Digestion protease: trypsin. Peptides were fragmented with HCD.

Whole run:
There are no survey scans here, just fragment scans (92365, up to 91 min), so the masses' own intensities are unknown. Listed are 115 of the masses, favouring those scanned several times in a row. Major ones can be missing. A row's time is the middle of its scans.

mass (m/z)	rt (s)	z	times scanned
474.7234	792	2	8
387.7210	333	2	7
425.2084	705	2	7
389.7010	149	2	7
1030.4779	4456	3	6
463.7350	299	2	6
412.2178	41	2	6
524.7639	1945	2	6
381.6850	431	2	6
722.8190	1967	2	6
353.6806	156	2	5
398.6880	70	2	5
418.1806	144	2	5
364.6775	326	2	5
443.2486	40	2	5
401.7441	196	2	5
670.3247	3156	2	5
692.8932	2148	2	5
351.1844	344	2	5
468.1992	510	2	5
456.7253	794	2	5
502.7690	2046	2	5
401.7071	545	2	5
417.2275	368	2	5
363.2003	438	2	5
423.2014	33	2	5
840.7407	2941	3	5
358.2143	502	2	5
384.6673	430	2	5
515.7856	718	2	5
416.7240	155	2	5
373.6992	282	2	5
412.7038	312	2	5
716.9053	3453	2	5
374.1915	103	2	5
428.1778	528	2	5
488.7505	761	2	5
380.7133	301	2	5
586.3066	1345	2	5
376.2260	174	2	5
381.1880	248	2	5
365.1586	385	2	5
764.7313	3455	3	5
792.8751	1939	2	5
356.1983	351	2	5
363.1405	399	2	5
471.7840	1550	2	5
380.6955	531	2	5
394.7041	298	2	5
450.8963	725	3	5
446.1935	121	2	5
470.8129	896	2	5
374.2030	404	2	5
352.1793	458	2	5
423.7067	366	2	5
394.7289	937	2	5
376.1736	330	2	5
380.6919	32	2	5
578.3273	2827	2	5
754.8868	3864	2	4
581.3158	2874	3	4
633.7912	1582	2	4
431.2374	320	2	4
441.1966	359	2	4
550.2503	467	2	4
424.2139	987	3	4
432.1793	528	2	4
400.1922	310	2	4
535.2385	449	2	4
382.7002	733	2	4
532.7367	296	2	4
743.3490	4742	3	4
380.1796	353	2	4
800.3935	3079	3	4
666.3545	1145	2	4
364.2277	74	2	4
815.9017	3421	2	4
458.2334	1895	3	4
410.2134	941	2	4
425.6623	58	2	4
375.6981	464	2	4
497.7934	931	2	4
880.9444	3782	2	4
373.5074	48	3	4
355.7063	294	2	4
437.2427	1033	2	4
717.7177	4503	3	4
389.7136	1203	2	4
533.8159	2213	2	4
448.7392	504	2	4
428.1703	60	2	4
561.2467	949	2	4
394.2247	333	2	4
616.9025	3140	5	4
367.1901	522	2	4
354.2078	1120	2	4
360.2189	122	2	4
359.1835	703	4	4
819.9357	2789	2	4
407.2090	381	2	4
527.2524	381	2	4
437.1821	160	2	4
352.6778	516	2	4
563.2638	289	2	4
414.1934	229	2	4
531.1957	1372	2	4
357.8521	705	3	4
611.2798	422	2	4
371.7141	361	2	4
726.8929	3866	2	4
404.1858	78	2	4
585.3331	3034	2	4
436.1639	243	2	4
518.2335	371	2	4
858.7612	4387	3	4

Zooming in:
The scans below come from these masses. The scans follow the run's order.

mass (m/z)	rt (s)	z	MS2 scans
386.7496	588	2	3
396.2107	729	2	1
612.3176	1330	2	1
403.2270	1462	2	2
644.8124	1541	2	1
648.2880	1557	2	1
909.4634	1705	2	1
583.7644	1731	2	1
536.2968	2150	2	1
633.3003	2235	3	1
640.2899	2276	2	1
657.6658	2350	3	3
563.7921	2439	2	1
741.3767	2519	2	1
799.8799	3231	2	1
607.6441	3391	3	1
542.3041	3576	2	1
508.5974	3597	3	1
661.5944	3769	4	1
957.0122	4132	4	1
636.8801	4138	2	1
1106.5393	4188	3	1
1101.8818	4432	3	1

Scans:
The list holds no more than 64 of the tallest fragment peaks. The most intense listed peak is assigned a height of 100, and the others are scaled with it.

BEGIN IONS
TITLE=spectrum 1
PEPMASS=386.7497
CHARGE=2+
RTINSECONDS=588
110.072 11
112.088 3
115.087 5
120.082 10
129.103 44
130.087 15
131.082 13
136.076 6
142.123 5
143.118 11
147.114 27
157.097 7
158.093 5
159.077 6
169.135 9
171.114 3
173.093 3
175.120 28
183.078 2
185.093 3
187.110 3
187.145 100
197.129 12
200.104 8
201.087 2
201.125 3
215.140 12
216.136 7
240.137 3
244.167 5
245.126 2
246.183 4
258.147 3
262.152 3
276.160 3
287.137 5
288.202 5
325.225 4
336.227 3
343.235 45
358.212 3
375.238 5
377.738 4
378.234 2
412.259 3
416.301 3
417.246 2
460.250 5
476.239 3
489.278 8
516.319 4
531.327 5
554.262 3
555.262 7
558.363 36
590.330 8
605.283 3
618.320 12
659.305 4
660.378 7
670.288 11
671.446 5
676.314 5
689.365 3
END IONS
Fragment annotation: [(129.103, "y1-H2O"), (130.087, "y1-NH3"), (147.114, "y1"), (187.145, "a2"), (197.129, "b2-H2O"), (201.125, "int. IS"), (215.140, "b2"), (216.136, "int. SK"), (246.183, "y2"), (325.225, "y3-H2O"), (336.227, "y6²⁺"), (343.235, "y3"), (412.259, "b4-H2O"), (558.363, "y5"), (671.446, "y6")]
Best hit: TISKPVK (fairly confident)

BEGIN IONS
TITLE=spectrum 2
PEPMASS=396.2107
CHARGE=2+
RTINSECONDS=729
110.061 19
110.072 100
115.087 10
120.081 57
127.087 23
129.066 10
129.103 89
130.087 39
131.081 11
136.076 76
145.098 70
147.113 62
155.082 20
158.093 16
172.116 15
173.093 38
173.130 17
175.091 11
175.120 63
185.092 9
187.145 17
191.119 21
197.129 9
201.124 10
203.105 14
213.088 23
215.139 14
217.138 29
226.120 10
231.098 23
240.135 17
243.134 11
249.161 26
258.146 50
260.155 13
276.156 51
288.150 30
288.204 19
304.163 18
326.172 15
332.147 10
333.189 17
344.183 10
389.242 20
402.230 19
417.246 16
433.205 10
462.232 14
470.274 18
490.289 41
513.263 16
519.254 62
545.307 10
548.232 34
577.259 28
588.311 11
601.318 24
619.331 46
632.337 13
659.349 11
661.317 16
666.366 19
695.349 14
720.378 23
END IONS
Fragment annotation: [(129.103, "y1-H2O"), (130.087, "y1-NH3"), (145.098, "a2"), (147.113, "y1"), (155.082, "b2-H2O"), (173.093, "b2"), (258.146, "y2-H2O"), (276.156, "y2"), (326.172, "int. ETI-H2O"), (332.147, "int. TET"), (344.183, "int. ETI"), (389.242, "y3"), (490.289, "y4"), (601.318, "y5-H2O"), (619.331, "y5"), (720.378, "y6")]
Best hit: ATETIEK (confident)

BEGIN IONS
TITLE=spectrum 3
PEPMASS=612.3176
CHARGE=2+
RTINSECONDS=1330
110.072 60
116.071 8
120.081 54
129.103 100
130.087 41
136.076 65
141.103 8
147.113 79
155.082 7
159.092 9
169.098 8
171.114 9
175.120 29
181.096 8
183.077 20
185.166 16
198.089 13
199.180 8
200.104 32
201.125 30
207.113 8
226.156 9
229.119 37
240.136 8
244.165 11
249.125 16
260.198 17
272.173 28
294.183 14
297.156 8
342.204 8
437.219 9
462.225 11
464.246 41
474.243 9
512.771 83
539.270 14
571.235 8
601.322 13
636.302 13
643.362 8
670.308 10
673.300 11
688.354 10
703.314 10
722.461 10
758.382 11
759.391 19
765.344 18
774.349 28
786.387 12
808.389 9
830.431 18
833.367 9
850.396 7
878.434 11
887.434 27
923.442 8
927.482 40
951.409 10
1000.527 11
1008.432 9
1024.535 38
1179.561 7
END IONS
Fragment annotation: [(129.103, "y1-H2O"), (130.087, "y1-NH3"), (147.113, "y1"), (183.077, "b2-NH3"), (200.104, "b2"), (240.136, "int. PAA"), (260.198, "y2"), (297.156, "b3"), (464.246, "y9²⁺"), (512.771, "y10²⁺"), (601.322, "y5"), (688.354, "y6"), (759.391, "y7"), (830.431, "y8"), (927.482, "y9"), (1024.535, "y10")]
Best hit: AQPPAASPDELK (confident)

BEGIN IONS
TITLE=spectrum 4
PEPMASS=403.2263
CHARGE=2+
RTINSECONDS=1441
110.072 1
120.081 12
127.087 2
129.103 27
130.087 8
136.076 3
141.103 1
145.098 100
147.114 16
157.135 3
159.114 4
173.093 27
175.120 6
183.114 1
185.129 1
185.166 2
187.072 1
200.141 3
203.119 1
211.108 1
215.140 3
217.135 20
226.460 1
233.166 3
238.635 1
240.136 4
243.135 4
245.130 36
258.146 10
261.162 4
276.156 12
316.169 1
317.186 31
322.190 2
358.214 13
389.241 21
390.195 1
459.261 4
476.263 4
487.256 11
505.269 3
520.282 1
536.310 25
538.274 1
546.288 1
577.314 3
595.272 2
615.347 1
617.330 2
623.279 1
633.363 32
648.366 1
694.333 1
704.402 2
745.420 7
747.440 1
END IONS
Fragment annotation: [(120.081, "F immonium"), (129.103, "y1-H2O"), (130.087, "y1-NH3"), (145.098, "a2"), (147.114, "y1"), (173.093, "b2"), (215.140, "int. LE-CO"), (217.135, "int. PF-CO"), (233.166, "int. FL-CO"), (243.135, "int. LE"), (245.130, "int. PF"), (258.146, "y2-H2O"), (261.162, "int. FL"), (276.156, "y2"), (316.169, "int. APF"), (317.186, "y5²⁺"), (358.214, "int. PFL"), (389.241, "y3"), (487.256, "int. PFLE"), (536.310, "y4"), (615.347, "y5-H2O"), (633.363, "y5"), (704.402, "y6")]
Best hit: TAPFLEK (confident)

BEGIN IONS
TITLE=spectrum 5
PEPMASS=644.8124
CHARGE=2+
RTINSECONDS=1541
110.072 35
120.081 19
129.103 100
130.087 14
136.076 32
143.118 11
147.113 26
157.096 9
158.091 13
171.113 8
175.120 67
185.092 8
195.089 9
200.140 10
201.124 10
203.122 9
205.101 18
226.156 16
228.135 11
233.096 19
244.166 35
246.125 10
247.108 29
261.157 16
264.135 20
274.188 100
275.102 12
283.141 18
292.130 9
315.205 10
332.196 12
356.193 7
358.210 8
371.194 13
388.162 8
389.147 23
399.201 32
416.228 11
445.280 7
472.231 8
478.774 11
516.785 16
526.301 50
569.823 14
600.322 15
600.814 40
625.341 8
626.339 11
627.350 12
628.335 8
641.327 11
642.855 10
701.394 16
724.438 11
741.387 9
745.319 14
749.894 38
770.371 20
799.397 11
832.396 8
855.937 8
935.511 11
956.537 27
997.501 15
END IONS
Fragment annotation: [(129.103, "y1-H2O"), (130.087, "y1-NH3"), (136.076, "Y immonium"), (147.113, "y1"), (226.156, "y2-H2O"), (244.166, "y2"), (264.135, "a2"), (275.102, "b2-NH3"), (283.141, "int. PAN"), (292.130, "b2"), (358.210, "y3"), (388.162, "b3-H2O"), (389.147, "b3-NH3"), (526.301, "y5"), (641.327, "y6"), (745.319, "b6-H2O"), (770.371, "y7"), (997.501, "y9")]
Best hit: QYNIEDPANPK (confident)

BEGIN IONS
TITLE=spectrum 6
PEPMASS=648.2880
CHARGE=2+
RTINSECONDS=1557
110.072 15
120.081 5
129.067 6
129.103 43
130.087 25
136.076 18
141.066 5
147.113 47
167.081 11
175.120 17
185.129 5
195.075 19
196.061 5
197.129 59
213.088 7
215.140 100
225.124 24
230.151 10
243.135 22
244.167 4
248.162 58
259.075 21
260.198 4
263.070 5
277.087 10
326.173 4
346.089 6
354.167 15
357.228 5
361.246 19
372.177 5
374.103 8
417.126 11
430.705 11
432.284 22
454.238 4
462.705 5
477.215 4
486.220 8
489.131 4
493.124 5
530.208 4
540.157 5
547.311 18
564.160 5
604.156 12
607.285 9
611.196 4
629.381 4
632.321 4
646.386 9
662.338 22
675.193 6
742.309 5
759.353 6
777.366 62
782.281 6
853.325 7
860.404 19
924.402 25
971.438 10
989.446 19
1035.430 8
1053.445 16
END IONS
Fragment annotation: [(129.103, "y1-H2O"), (130.087, "y1-NH3"), (147.113, "y1"), (185.129, "int. AL"), (215.140, "a2"), (225.124, "b2-H2O"), (230.151, "y2-H2O"), (243.135, "b2"), (248.162, "y2"), (259.075, "int. EM(+15.99)-H2O"), (263.070, "int. M(+15.99)D"), (277.087, "int. EM(+15.99)"), (346.089, "int. DDD"), (354.167, "b3-H2O"), (361.246, "y3"), (372.177, "b3"), (417.126, "int. DDDA"), (430.705, "y8-CH4SO²⁺"), (432.284, "y4"), (462.705, "y8²⁺"), (493.124, "int. M(+15.99)DDD"), (547.311, "y5"), (662.338, "y6"), (759.353, "y7-H2O"), (777.366, "y7"), (860.404, "y8-CH4SO"), (924.402, "y8"), (989.446, "y9-CH4SO"), (1035.430, "y9-H2O"), (1053.445, "y9")]
Best hit: ELEM(+15.99)DDDALTK (confident)

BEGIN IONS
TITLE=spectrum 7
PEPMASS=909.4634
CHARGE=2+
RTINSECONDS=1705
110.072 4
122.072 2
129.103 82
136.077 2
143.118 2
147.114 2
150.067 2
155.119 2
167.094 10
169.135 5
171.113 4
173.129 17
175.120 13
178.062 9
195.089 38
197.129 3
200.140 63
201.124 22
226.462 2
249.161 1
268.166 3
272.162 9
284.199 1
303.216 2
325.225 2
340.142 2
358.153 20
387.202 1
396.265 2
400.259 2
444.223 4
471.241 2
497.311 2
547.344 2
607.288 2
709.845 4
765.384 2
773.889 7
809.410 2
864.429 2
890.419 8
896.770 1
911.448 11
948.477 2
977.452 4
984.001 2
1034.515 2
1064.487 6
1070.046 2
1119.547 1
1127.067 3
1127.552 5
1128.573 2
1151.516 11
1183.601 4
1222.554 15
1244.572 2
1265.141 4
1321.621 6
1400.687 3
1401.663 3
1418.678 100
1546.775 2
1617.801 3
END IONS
Fragment annotation: [(136.077, "Y immonium"), (143.118, "int. VA-CO"), (169.135, "int. PV-CO"), (171.113, "int. VA"), (173.129, "a2"), (175.120, "y1"), (197.129, "int. PV"), (200.140, "int. AK"), (201.124, "b2"), (268.166, "int. PVA"), (272.162, "b3"), (325.225, "int. KPV"), (387.202, "y3"), (396.265, "int. VAKP"), (400.259, "b4"), (444.223, "y4"), (497.311, "b5"), (607.288, "y5"), (709.845, "y13²⁺"), (765.384, "y14-NH3²⁺"), (773.889, "y14²⁺"), (809.410, "y15²⁺"), (890.419, "y7"), (977.452, "y8"), (1064.487, "y9"), (1151.516, "y10"), (1222.554, "y11"), (1321.621, "y12"), (1401.663, "y13-NH3"), (1418.678, "y13"), (1546.775, "y14"), (1617.801, "y15")]
Best hit: TVAKPVASSSPWYGPDR (confident)

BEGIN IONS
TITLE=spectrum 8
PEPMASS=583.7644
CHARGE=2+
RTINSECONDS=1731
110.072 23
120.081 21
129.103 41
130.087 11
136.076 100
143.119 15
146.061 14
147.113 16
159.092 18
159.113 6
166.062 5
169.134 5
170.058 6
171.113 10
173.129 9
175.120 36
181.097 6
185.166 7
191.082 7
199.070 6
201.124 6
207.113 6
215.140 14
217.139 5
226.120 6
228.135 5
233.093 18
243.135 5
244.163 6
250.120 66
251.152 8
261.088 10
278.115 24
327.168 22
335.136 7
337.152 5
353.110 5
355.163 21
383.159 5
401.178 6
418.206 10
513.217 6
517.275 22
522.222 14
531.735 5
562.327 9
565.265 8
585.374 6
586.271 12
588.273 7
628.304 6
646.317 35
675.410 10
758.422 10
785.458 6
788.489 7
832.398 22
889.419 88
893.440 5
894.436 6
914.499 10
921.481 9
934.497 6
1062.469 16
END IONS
Fragment annotation: [(136.076, "Y immonium"), (159.092, "W immonium"), (175.120, "y1"), (250.120, "a2"), (261.088, "b2-NH3"), (278.115, "b2"), (335.136, "b3"), (401.178, "y3-NH3"), (418.206, "y3"), (517.275, "y4"), (628.304, "y5-H2O"), (646.317, "y5"), (832.398, "y6"), (889.419, "y7")]
Best hit: NYGWEVNER (confident)

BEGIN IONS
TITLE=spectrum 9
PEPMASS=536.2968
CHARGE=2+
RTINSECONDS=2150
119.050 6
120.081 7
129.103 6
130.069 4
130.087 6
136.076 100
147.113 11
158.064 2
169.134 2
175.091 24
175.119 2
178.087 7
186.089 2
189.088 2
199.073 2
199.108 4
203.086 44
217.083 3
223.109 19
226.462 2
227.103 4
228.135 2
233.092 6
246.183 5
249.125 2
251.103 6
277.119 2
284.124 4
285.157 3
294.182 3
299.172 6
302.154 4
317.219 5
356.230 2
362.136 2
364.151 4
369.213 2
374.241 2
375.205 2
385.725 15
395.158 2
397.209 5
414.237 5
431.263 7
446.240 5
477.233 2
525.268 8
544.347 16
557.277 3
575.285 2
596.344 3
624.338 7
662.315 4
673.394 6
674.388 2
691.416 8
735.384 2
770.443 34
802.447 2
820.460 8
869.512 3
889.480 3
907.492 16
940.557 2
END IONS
Fragment annotation: [(129.103, "y1-H2O"), (130.087, "y1-NH3"), (147.113, "y1"), (175.091, "a2"), (203.086, "b2"), (246.183, "y2"), (284.124, "int. PEG"), (299.172, "int. GLQ"), (302.154, "b3"), (356.230, "y3-H2O"), (374.241, "y3"), (385.725, "y7²⁺"), (397.209, "int. AVPE"), (525.268, "int. PEGLQ"), (544.347, "y5"), (624.338, "int. PEGLQV"), (673.394, "y6"), (770.443, "y7"), (869.512, "y8"), (940.557, "y9")]
Best hit: MAVPEGLQVK (confident)
Further peaks fit a co-eluting peptide: YSEFLNAVK/2 at m/z 535.78, with b2 251.103, y3 317.219, y4 431.263, y6 691.416, y7 820.460, y8 907.492

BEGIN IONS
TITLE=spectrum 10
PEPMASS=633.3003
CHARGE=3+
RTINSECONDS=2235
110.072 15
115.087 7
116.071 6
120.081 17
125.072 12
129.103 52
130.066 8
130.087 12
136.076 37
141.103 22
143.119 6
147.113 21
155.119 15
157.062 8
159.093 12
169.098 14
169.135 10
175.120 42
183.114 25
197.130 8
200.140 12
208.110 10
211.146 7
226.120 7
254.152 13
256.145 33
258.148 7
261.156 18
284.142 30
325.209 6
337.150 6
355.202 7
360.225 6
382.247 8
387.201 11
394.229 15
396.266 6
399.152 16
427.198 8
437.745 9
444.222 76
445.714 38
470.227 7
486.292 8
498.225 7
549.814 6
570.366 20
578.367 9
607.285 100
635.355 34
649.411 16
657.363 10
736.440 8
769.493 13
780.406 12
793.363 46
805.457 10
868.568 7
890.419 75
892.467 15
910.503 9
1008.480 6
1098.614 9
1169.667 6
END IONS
Relative to scan 7, the neutral mass is about 79.97 Da heavier. The peaks in common include scan 7's y1, y3, y4, y5 and y7.
Fragment annotation: [(136.076, "Y immonium"), (159.093, "W immonium"), (169.135, "int. PV-CO"), (175.120, "y1"), (183.114, "b2-H3PO4"), (197.130, "int. PV"), (200.140, "int. AK"), (254.152, "b3-H3PO4"), (256.145, "int. PW-CO"), (258.148, "int. VAS"), (284.142, "int. PW"), (325.209, "b7-H3PO4²⁺"), (355.202, "int. PVAS"), (382.247, "b4-H3PO4"), (387.201, "y3"), (427.198, "y4-NH3"), (444.222, "y4"), (445.714, "y7²⁺"), (578.367, "b6-H3PO4"), (607.285, "y5"), (649.411, "b7-H3PO4"), (736.440, "b8-H3PO4"), (793.363, "y6"), (890.419, "y7"), (910.503, "b10-H3PO4"), (1008.480, "b10")]
Best hit: T(+79.97)VAKPVASSSPWYGPDR (fairly confident)

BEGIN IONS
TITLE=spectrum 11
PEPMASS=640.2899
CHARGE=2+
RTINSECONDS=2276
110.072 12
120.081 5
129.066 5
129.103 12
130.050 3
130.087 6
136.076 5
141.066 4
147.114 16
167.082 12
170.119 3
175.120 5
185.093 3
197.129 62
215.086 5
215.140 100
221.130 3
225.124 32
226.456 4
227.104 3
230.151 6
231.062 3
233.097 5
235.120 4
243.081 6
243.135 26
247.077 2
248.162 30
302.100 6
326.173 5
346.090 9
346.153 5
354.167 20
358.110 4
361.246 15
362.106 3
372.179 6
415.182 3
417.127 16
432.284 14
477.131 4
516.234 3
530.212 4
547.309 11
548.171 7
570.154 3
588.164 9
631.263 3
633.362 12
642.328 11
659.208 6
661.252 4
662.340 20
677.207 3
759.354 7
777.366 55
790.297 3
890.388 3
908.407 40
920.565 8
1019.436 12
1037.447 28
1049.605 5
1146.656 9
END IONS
Against scan 6, the neutral mass is about 16.00 Da lighter. The peaks in common include scan 6's b3, y1, y2, y3, y4, y5, y6 and y7. Shifted by that mass: that scan's y8 to 908.407, y9 to 1037.447.
Fragment annotation: [(129.103, "y1-H2O"), (130.087, "y1-NH3"), (147.114, "y1"), (215.140, "a2"), (225.124, "b2-H2O"), (230.151, "y2-H2O"), (231.062, "int. DD"), (243.135, "b2"), (247.077, "int. MD"), (248.162, "y2"), (302.100, "int. DDA"), (346.090, "int. DDD"), (354.167, "b3-H2O"), (361.246, "y3"), (362.106, "int. MDD"), (372.179, "b3"), (415.182, "int. DDAL"), (417.127, "int. DDDA"), (432.284, "y4"), (477.131, "int. MDDD"), (547.309, "y5"), (662.340, "y6"), (759.354, "y7-H2O"), (777.366, "y7"), (908.407, "y8"), (1019.436, "y9-H2O"), (1037.447, "y9")]
Best hit: ELEMDDDALTK (confident)

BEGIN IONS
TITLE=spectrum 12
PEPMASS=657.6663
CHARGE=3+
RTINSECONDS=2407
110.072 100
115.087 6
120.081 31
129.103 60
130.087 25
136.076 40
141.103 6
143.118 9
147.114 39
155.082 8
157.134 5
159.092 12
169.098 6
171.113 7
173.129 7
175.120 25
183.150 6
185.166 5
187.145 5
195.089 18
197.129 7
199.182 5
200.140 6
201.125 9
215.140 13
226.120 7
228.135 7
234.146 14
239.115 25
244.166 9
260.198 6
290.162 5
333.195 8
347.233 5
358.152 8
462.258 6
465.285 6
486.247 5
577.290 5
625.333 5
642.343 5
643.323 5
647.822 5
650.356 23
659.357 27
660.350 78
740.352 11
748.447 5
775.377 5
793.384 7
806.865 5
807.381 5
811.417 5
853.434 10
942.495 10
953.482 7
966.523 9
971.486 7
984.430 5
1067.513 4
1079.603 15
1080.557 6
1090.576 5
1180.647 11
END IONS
Fragment annotation: [(110.072, "H immonium"), (120.081, "F immonium"), (129.103, "y1-H2O"), (130.087, "y1-NH3"), (147.114, "y1"), (169.098, "b2-NH3"), (226.120, "int. GPA"), (260.198, "y2"), (660.350, "y6-H2O"), (740.352, "b15-H2O²⁺"), (775.377, "y7-H2O"), (793.384, "y7"), (806.865, "b16²⁺"), (942.495, "b10")]
Best hit: KGPAFGMPGVHVDGM(+15.99)DVLK (fairly confident)

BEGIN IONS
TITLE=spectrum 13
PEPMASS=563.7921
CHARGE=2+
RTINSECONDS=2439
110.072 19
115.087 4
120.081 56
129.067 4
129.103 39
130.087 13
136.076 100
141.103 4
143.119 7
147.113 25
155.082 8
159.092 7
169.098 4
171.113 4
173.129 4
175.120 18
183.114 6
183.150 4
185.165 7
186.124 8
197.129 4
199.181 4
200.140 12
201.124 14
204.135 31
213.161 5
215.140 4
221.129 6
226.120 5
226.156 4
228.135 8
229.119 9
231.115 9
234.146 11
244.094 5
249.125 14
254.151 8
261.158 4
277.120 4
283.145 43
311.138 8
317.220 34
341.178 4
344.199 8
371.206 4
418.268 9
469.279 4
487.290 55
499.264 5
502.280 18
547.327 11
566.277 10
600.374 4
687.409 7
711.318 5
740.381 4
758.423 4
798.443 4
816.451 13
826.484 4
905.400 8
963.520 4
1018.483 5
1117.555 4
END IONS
Fragment annotation: [(120.081, "F immonium"), (129.103, "y1-H2O"), (130.087, "y1-NH3"), (136.076, "Y immonium"), (147.113, "y1"), (155.082, "int. PG"), (173.129, "int. SI-CO"), (183.114, "int. SI-H2O"), (201.124, "int. SI"), (234.146, "y2"), (249.125, "int. FE-CO"), (254.151, "int. PGV"), (277.120, "int. FE"), (283.145, "a2"), (311.138, "b2"), (469.279, "y5-H2O"), (487.290, "y5"), (600.374, "y6"), (687.409, "y7"), (798.443, "y8-H2O"), (816.451, "y8"), (963.520, "y9")]
Best hit: YFESIPGVSK (leaning) or YFESLPGVSK (doubtful)
The I/L forms fit the peaks equally well.

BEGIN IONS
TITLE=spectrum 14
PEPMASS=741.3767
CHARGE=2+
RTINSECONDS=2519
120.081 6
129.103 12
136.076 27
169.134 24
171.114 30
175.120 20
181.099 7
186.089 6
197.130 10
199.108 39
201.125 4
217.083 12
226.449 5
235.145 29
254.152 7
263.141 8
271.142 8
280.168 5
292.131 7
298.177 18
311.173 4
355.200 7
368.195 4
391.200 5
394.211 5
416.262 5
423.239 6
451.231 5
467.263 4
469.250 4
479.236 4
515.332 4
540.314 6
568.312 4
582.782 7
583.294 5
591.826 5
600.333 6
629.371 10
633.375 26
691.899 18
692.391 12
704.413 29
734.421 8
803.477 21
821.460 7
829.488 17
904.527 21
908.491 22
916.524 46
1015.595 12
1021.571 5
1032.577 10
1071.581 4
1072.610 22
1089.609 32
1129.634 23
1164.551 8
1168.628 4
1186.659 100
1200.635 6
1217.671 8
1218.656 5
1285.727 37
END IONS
Fragment annotation: [(120.081, "F immonium"), (175.120, "y1"), (423.239, "y3"), (568.312, "y10²⁺"), (734.421, "y6"), (821.460, "y7"), (908.491, "y8"), (1021.571, "y9")]
Best hit: MTNNLSSPTIFTR (fairly confident)
Further peaks fit a co-eluting peptide: VYQGQTVAPITFR/2 at m/z 740.40, with b2 263.141, b3 391.200, y5 633.375, y6 704.413, y7 803.477, y8 904.527, y10 1089.609, y11 1217.671

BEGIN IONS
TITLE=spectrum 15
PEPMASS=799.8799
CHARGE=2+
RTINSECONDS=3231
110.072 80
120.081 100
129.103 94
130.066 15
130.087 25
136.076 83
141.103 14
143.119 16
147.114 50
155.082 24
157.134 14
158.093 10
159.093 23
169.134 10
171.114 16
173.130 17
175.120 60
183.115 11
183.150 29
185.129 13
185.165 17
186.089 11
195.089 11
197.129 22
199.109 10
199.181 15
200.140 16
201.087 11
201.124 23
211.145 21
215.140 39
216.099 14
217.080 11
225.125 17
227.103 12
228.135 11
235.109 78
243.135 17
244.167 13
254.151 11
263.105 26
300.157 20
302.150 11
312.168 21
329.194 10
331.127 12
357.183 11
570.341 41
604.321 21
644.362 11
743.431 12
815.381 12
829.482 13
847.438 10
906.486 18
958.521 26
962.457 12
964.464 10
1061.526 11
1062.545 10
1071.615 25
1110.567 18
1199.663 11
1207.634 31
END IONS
Fragment annotation: [(110.072, "H immonium"), (120.081, "F immonium"), (129.103, "y1-H2O"), (130.087, "y1-NH3"), (136.076, "Y immonium"), (147.114, "y1"), (235.109, "a2"), (263.105, "b2"), (302.150, "int. PGF"), (604.321, "y10²⁺"), (644.362, "y5"), (743.431, "y6"), (906.486, "y7"), (1110.567, "y9"), (1207.634, "y10")]
Best hit: DFEPGFYVNHFVK (fairly confident)

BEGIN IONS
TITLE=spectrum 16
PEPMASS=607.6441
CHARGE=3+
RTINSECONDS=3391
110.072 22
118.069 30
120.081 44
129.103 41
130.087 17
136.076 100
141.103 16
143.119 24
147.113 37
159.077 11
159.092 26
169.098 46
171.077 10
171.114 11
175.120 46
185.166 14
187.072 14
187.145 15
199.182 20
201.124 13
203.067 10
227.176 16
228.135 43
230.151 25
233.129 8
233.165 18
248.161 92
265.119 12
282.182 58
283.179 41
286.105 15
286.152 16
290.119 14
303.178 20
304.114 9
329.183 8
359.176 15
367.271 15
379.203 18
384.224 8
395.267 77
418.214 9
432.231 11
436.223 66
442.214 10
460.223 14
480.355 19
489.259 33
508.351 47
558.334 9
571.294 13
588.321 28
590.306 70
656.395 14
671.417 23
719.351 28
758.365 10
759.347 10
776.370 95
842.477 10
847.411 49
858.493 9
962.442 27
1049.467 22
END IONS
Fragment annotation: [(136.076, "Y immonium"), (141.103, "a2"), (159.077, "int. DA-CO"), (159.092, "W immonium"), (169.098, "b2"), (175.120, "y1"), (187.072, "int. DA"), (199.182, "int. IL-CO"), (203.067, "int. SD"), (227.176, "int. IL"), (265.119, "int. YT"), (282.182, "b3"), (286.105, "int. TSD-H2O"), (286.152, "y2-NH3"), (303.178, "y2"), (304.114, "int. TSD"), (367.271, "a4"), (395.267, "b4"), (480.355, "a5"), (489.259, "y3"), (508.351, "b5"), (590.306, "y4"), (671.417, "b6"), (719.351, "y5"), (758.365, "y6-H2O"), (759.347, "y6-NH3"), (776.370, "y6"), (847.411, "y7"), (962.442, "y8"), (1049.467, "y9")]
Best hit: PAILLYTSDAGETWQR (confident)

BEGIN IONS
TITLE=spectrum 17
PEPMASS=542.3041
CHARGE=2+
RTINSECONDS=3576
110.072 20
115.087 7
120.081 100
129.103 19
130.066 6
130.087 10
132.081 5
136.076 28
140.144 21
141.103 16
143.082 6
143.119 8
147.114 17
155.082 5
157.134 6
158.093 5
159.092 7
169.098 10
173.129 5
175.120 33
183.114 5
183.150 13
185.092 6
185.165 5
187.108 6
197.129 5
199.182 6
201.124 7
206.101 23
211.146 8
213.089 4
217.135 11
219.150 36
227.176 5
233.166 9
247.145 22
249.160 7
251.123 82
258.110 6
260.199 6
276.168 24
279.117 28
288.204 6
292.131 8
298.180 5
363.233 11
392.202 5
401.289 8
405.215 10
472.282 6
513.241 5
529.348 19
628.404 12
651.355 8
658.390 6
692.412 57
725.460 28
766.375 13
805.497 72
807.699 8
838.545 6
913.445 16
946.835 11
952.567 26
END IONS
Fragment annotation: [(120.081, "F immonium"), (136.076, "Y immonium"), (158.093, "y1-NH3"), (175.120, "y1"), (199.182, "int. IL-CO"), (227.176, "int. IL"), (251.123, "a2"), (279.117, "b2"), (288.204, "y2"), (292.131, "int. YQ"), (392.202, "b3"), (401.289, "y3"), (405.215, "int. LYQ"), (529.348, "y4"), (692.412, "y5"), (805.497, "y6"), (952.567, "y7")]
Best hit: MFLYQILR (confident)

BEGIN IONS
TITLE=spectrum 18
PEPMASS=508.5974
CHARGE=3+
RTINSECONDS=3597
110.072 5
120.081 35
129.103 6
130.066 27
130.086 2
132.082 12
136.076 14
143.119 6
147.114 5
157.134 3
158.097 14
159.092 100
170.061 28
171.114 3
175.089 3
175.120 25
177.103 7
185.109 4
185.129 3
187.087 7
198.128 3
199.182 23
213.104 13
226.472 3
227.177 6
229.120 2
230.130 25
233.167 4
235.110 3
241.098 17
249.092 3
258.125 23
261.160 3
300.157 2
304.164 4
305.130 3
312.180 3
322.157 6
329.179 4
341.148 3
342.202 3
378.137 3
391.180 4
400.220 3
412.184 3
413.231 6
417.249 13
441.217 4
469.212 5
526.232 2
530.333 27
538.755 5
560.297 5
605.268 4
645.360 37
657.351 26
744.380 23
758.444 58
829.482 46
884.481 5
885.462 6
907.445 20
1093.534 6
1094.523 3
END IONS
Fragment annotation: [(110.072, "H immonium"), (120.081, "F immonium"), (136.076, "Y immonium"), (159.092, "W immonium"), (175.120, "y1"), (199.182, "a2"), (227.177, "b2"), (312.180, "y2"), (329.179, "y5²⁺"), (391.180, "int. GFW"), (413.231, "y3"), (538.755, "y8-NH3²⁺"), (560.297, "y4"), (657.351, "y5"), (744.380, "y6"), (907.445, "y7"), (1093.534, "y8")]
Best hit: LLGFWYSPFTHR (confident)
Further peaks fit a co-eluting peptide: WALDILER/2 at m/z 508.28, with b2 258.125, y2 304.164, y3 417.249, y4 530.333, y5 645.360, y6 758.444, y7 829.482

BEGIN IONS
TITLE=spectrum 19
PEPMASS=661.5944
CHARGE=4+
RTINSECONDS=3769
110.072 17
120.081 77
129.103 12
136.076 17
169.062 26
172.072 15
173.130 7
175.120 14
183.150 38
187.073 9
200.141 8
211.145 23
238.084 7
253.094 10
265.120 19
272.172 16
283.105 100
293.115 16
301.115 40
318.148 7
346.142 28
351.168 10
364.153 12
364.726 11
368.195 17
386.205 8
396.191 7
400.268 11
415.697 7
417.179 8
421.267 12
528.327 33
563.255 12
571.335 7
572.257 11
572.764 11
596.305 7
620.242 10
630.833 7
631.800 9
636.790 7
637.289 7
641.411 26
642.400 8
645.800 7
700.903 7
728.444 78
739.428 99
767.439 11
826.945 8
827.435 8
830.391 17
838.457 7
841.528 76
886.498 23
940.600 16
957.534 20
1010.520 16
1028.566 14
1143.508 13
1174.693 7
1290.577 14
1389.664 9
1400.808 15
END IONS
Fragment annotation: [(110.072, "H immonium"), (120.081, "F immonium"), (136.076, "Y immonium"), (169.062, "b2-H2O"), (172.072, "int. GN"), (175.120, "y1"), (183.150, "int. LP-CO"), (187.073, "b2"), (211.145, "int. LP"), (253.094, "int. HD"), (272.172, "y2"), (283.105, "b3-H2O"), (301.115, "b3"), (364.726, "y6²⁺"), (396.191, "b4-H2O"), (400.268, "y3"), (421.267, "y7²⁺"), (528.327, "y4"), (641.411, "y5"), (700.903, "y12²⁺"), (728.444, "y6"), (826.945, "y14²⁺"), (841.528, "y7"), (940.600, "y8"), (1010.520, "y17²⁺"), (1174.693, "y10")]
Best hit: EGNLPLYGFHDPESFVLSIQKPR (confident)
Further peaks fit a co-eluting peptide: EYAAFPAPWLR/2 at m/z 660.84, with b2 293.115, b3 364.153, y4 571.335, y6 739.428, y7 886.498, y8 957.534, y9 1028.566

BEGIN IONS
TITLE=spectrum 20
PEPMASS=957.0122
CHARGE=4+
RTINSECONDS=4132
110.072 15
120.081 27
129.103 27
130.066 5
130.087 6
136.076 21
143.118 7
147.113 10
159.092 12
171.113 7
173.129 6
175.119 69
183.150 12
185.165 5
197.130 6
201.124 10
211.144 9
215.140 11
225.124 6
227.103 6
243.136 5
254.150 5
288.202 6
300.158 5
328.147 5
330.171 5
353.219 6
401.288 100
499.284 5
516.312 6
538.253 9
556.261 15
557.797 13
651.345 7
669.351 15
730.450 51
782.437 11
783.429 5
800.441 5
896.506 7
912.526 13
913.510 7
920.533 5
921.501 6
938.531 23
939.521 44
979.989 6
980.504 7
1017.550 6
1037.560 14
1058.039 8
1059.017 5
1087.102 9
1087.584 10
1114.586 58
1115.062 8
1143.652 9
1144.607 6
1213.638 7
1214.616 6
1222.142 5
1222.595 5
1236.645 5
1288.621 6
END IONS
Fragment annotation: [(173.129, "a2"), (175.119, "y1"), (201.124, "b2"), (300.158, "int. EAV"), (330.171, "b3"), (557.797, "y10²⁺"), (1017.550, "y9"), (1058.039, "b20²⁺"), (1114.586, "y10"), (1213.638, "y11")]
Best hit: SLEMMLTSKPVKGEEAVNLGLVDAVVPSNQLLDTAR (tentative)

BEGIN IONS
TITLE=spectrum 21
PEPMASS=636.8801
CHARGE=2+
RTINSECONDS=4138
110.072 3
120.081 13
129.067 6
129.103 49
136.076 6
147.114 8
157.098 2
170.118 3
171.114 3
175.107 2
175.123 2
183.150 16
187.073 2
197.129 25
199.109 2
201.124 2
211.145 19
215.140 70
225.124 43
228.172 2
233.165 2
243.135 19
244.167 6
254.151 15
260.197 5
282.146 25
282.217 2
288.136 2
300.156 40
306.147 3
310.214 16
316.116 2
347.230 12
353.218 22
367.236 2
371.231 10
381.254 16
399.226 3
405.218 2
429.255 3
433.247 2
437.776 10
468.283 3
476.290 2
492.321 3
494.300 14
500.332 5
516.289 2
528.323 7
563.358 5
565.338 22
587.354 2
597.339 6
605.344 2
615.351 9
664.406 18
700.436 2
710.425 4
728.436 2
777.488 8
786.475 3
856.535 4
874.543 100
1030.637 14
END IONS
Fragment annotation: [(120.081, "F immonium"), (129.103, "y1-H2O"), (147.114, "y1"), (157.098, "int. GV"), (171.114, "int. IG"), (183.150, "int. PL-CO"), (197.129, "int. VP"), (201.124, "int. SL"), (211.145, "int. PL"), (215.140, "a2"), (225.124, "b2-H2O"), (243.135, "b2"), (254.151, "int. GVP"), (260.197, "y2"), (282.146, "b3-H2O"), (288.136, "int. AFS-H2O"), (300.156, "b3"), (306.147, "int. AFS"), (310.214, "int. VPL"), (347.230, "y3"), (367.236, "int. IGVP"), (371.231, "a4"), (381.254, "int. PLVA"), (399.226, "b4"), (405.218, "int. VAFS"), (437.776, "y8²⁺"), (476.290, "y4-H2O"), (494.300, "y4"), (528.323, "int. PLVAF"), (563.358, "y11-H2O²⁺"), (565.338, "y5"), (615.351, "int. PLVAFS"), (664.406, "y6"), (777.488, "y7"), (856.535, "y8-H2O"), (874.543, "y8"), (1030.637, "y10")]
Best hit: EIGVPLVAFSLK (confident)

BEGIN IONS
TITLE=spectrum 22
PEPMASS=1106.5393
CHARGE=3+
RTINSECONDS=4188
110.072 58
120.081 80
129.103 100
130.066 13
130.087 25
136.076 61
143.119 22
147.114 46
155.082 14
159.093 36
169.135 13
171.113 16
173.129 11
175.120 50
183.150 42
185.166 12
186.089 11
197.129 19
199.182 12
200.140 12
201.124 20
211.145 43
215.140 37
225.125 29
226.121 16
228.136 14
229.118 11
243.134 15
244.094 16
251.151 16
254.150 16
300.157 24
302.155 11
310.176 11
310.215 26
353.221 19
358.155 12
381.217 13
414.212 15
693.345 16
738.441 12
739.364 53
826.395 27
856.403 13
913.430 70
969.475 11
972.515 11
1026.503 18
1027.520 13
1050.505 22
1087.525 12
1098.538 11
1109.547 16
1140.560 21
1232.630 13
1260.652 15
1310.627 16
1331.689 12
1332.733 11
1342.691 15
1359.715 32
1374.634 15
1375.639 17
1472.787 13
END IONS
Fragment annotation: [(120.081, "F immonium"), (129.103, "y1-H2O"), (130.087, "y1-NH3"), (136.076, "Y immonium"), (147.114, "y1"), (186.089, "b3"), (244.094, "int. GAD"), (300.157, "int. ADI"), (310.176, "y2"), (310.215, "int. PLV"), (381.217, "y3"), (739.364, "y7"), (826.395, "y8"), (913.430, "y9"), (972.515, "b18²⁺"), (1026.503, "y10"), (1050.505, "b10"), (1140.560, "y11"), (1260.652, "b12"), (1310.627, "y13-CH4SO"), (1342.691, "b13-NH3"), (1359.715, "b13"), (1374.634, "y13"), (1375.639, "y13 13C"), (1472.787, "b14")]
Best hit: GAGADIFFRDPLVLDENLSM(+15.99)NISSPSSSAYK (fairly confident)

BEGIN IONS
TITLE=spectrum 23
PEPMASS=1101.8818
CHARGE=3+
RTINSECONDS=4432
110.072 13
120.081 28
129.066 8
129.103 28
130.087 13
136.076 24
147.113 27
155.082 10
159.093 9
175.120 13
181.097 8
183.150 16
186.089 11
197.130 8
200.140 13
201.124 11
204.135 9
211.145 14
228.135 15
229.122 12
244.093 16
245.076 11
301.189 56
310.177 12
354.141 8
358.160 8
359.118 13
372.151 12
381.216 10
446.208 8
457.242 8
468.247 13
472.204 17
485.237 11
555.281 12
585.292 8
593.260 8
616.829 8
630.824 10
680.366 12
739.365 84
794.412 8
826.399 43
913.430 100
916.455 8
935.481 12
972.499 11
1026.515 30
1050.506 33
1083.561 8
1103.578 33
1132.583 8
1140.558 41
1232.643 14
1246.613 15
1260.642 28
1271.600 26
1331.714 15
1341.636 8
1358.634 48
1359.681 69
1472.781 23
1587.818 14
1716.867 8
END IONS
Fragment annotation: [(120.081, "F immonium"), (129.066, "b2"), (129.103, "y1-H2O"), (130.087, "y1-NH3"), (136.076, "Y immonium"), (147.113, "y1"), (183.150, "int. PL-CO"), (186.089, "b3"), (200.140, "int. NL-CO"), (201.124, "int. LS"), (211.145, "int. PL"), (228.135, "int. NL"), (244.093, "int. EN"), (245.076, "int. DE"), (310.177, "y2"), (354.141, "b5-H2O"), (358.160, "int. LDE"), (372.151, "b5"), (381.216, "y3"), (446.208, "int. NLSM"), (457.242, "a6"), (468.247, "y4"), (472.204, "int. LDEN"), (485.237, "b6"), (555.281, "y5"), (593.260, "int. PSSSAY"), (630.824, "b12²⁺"), (680.366, "b13²⁺"), (739.365, "y7"), (794.412, "b15²⁺"), (826.399, "y8"), (913.430, "y9"), (935.481, "b9"), (972.499, "b18²⁺"), (1026.515, "y10"), (1050.506, "b10"), (1140.558, "y11"), (1232.643, "a12"), (1260.642, "b12"), (1271.600, "y12"), (1358.634, "y13"), (1472.781, "b14"), (1587.818, "b15"), (1716.867, "b16")]
Best hit: GAGADIFFRDPLVLDENLSMNISSPSSSAYK as its M+2 isotope (fairly confident)

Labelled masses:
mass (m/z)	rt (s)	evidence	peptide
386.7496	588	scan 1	TISKPVK
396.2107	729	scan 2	ATETIEK
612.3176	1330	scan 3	AQPPAASPDELK
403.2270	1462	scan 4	TAPFLEK
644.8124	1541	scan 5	QYNIEDPANPK
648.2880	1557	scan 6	ELEM(+15.99)DDDALTK
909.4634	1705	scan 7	TVAKPVASSSPWYGPDR
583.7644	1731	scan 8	NYGWEVNER
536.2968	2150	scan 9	MAVPEGLQVK
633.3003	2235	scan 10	T(+79.97)VAKPVASSSPWYGPDR
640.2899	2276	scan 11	ELEMDDDALTK
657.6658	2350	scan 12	KGPAFGMPGVHVDGM(+15.99)DVLK
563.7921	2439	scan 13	YFESIPGVSK (I or L uncertain)
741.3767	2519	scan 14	MTNNLSSPTIFTR
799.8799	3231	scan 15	DFEPGFYVNHFVK
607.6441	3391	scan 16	PAILLYTSDAGETWQR
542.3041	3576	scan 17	MFLYQILR
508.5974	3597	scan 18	LLGFWYSPFTHR
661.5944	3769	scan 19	EGNLPLYGFHDPESFVLSIQKPR
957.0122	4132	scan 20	SLEMMLTSKPVKGEEAVNLGLVDAVVPSNQLLDTAR (uncertain)
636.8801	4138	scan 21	EIGVPLVAFSLK
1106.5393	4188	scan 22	GAGADIFFRDPLVLDENLSM(+15.99)NISSPSSSAYK
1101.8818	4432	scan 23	GAGADIFFRDPLVLDENLSMNISSPSSSAYK as its M+2 isotope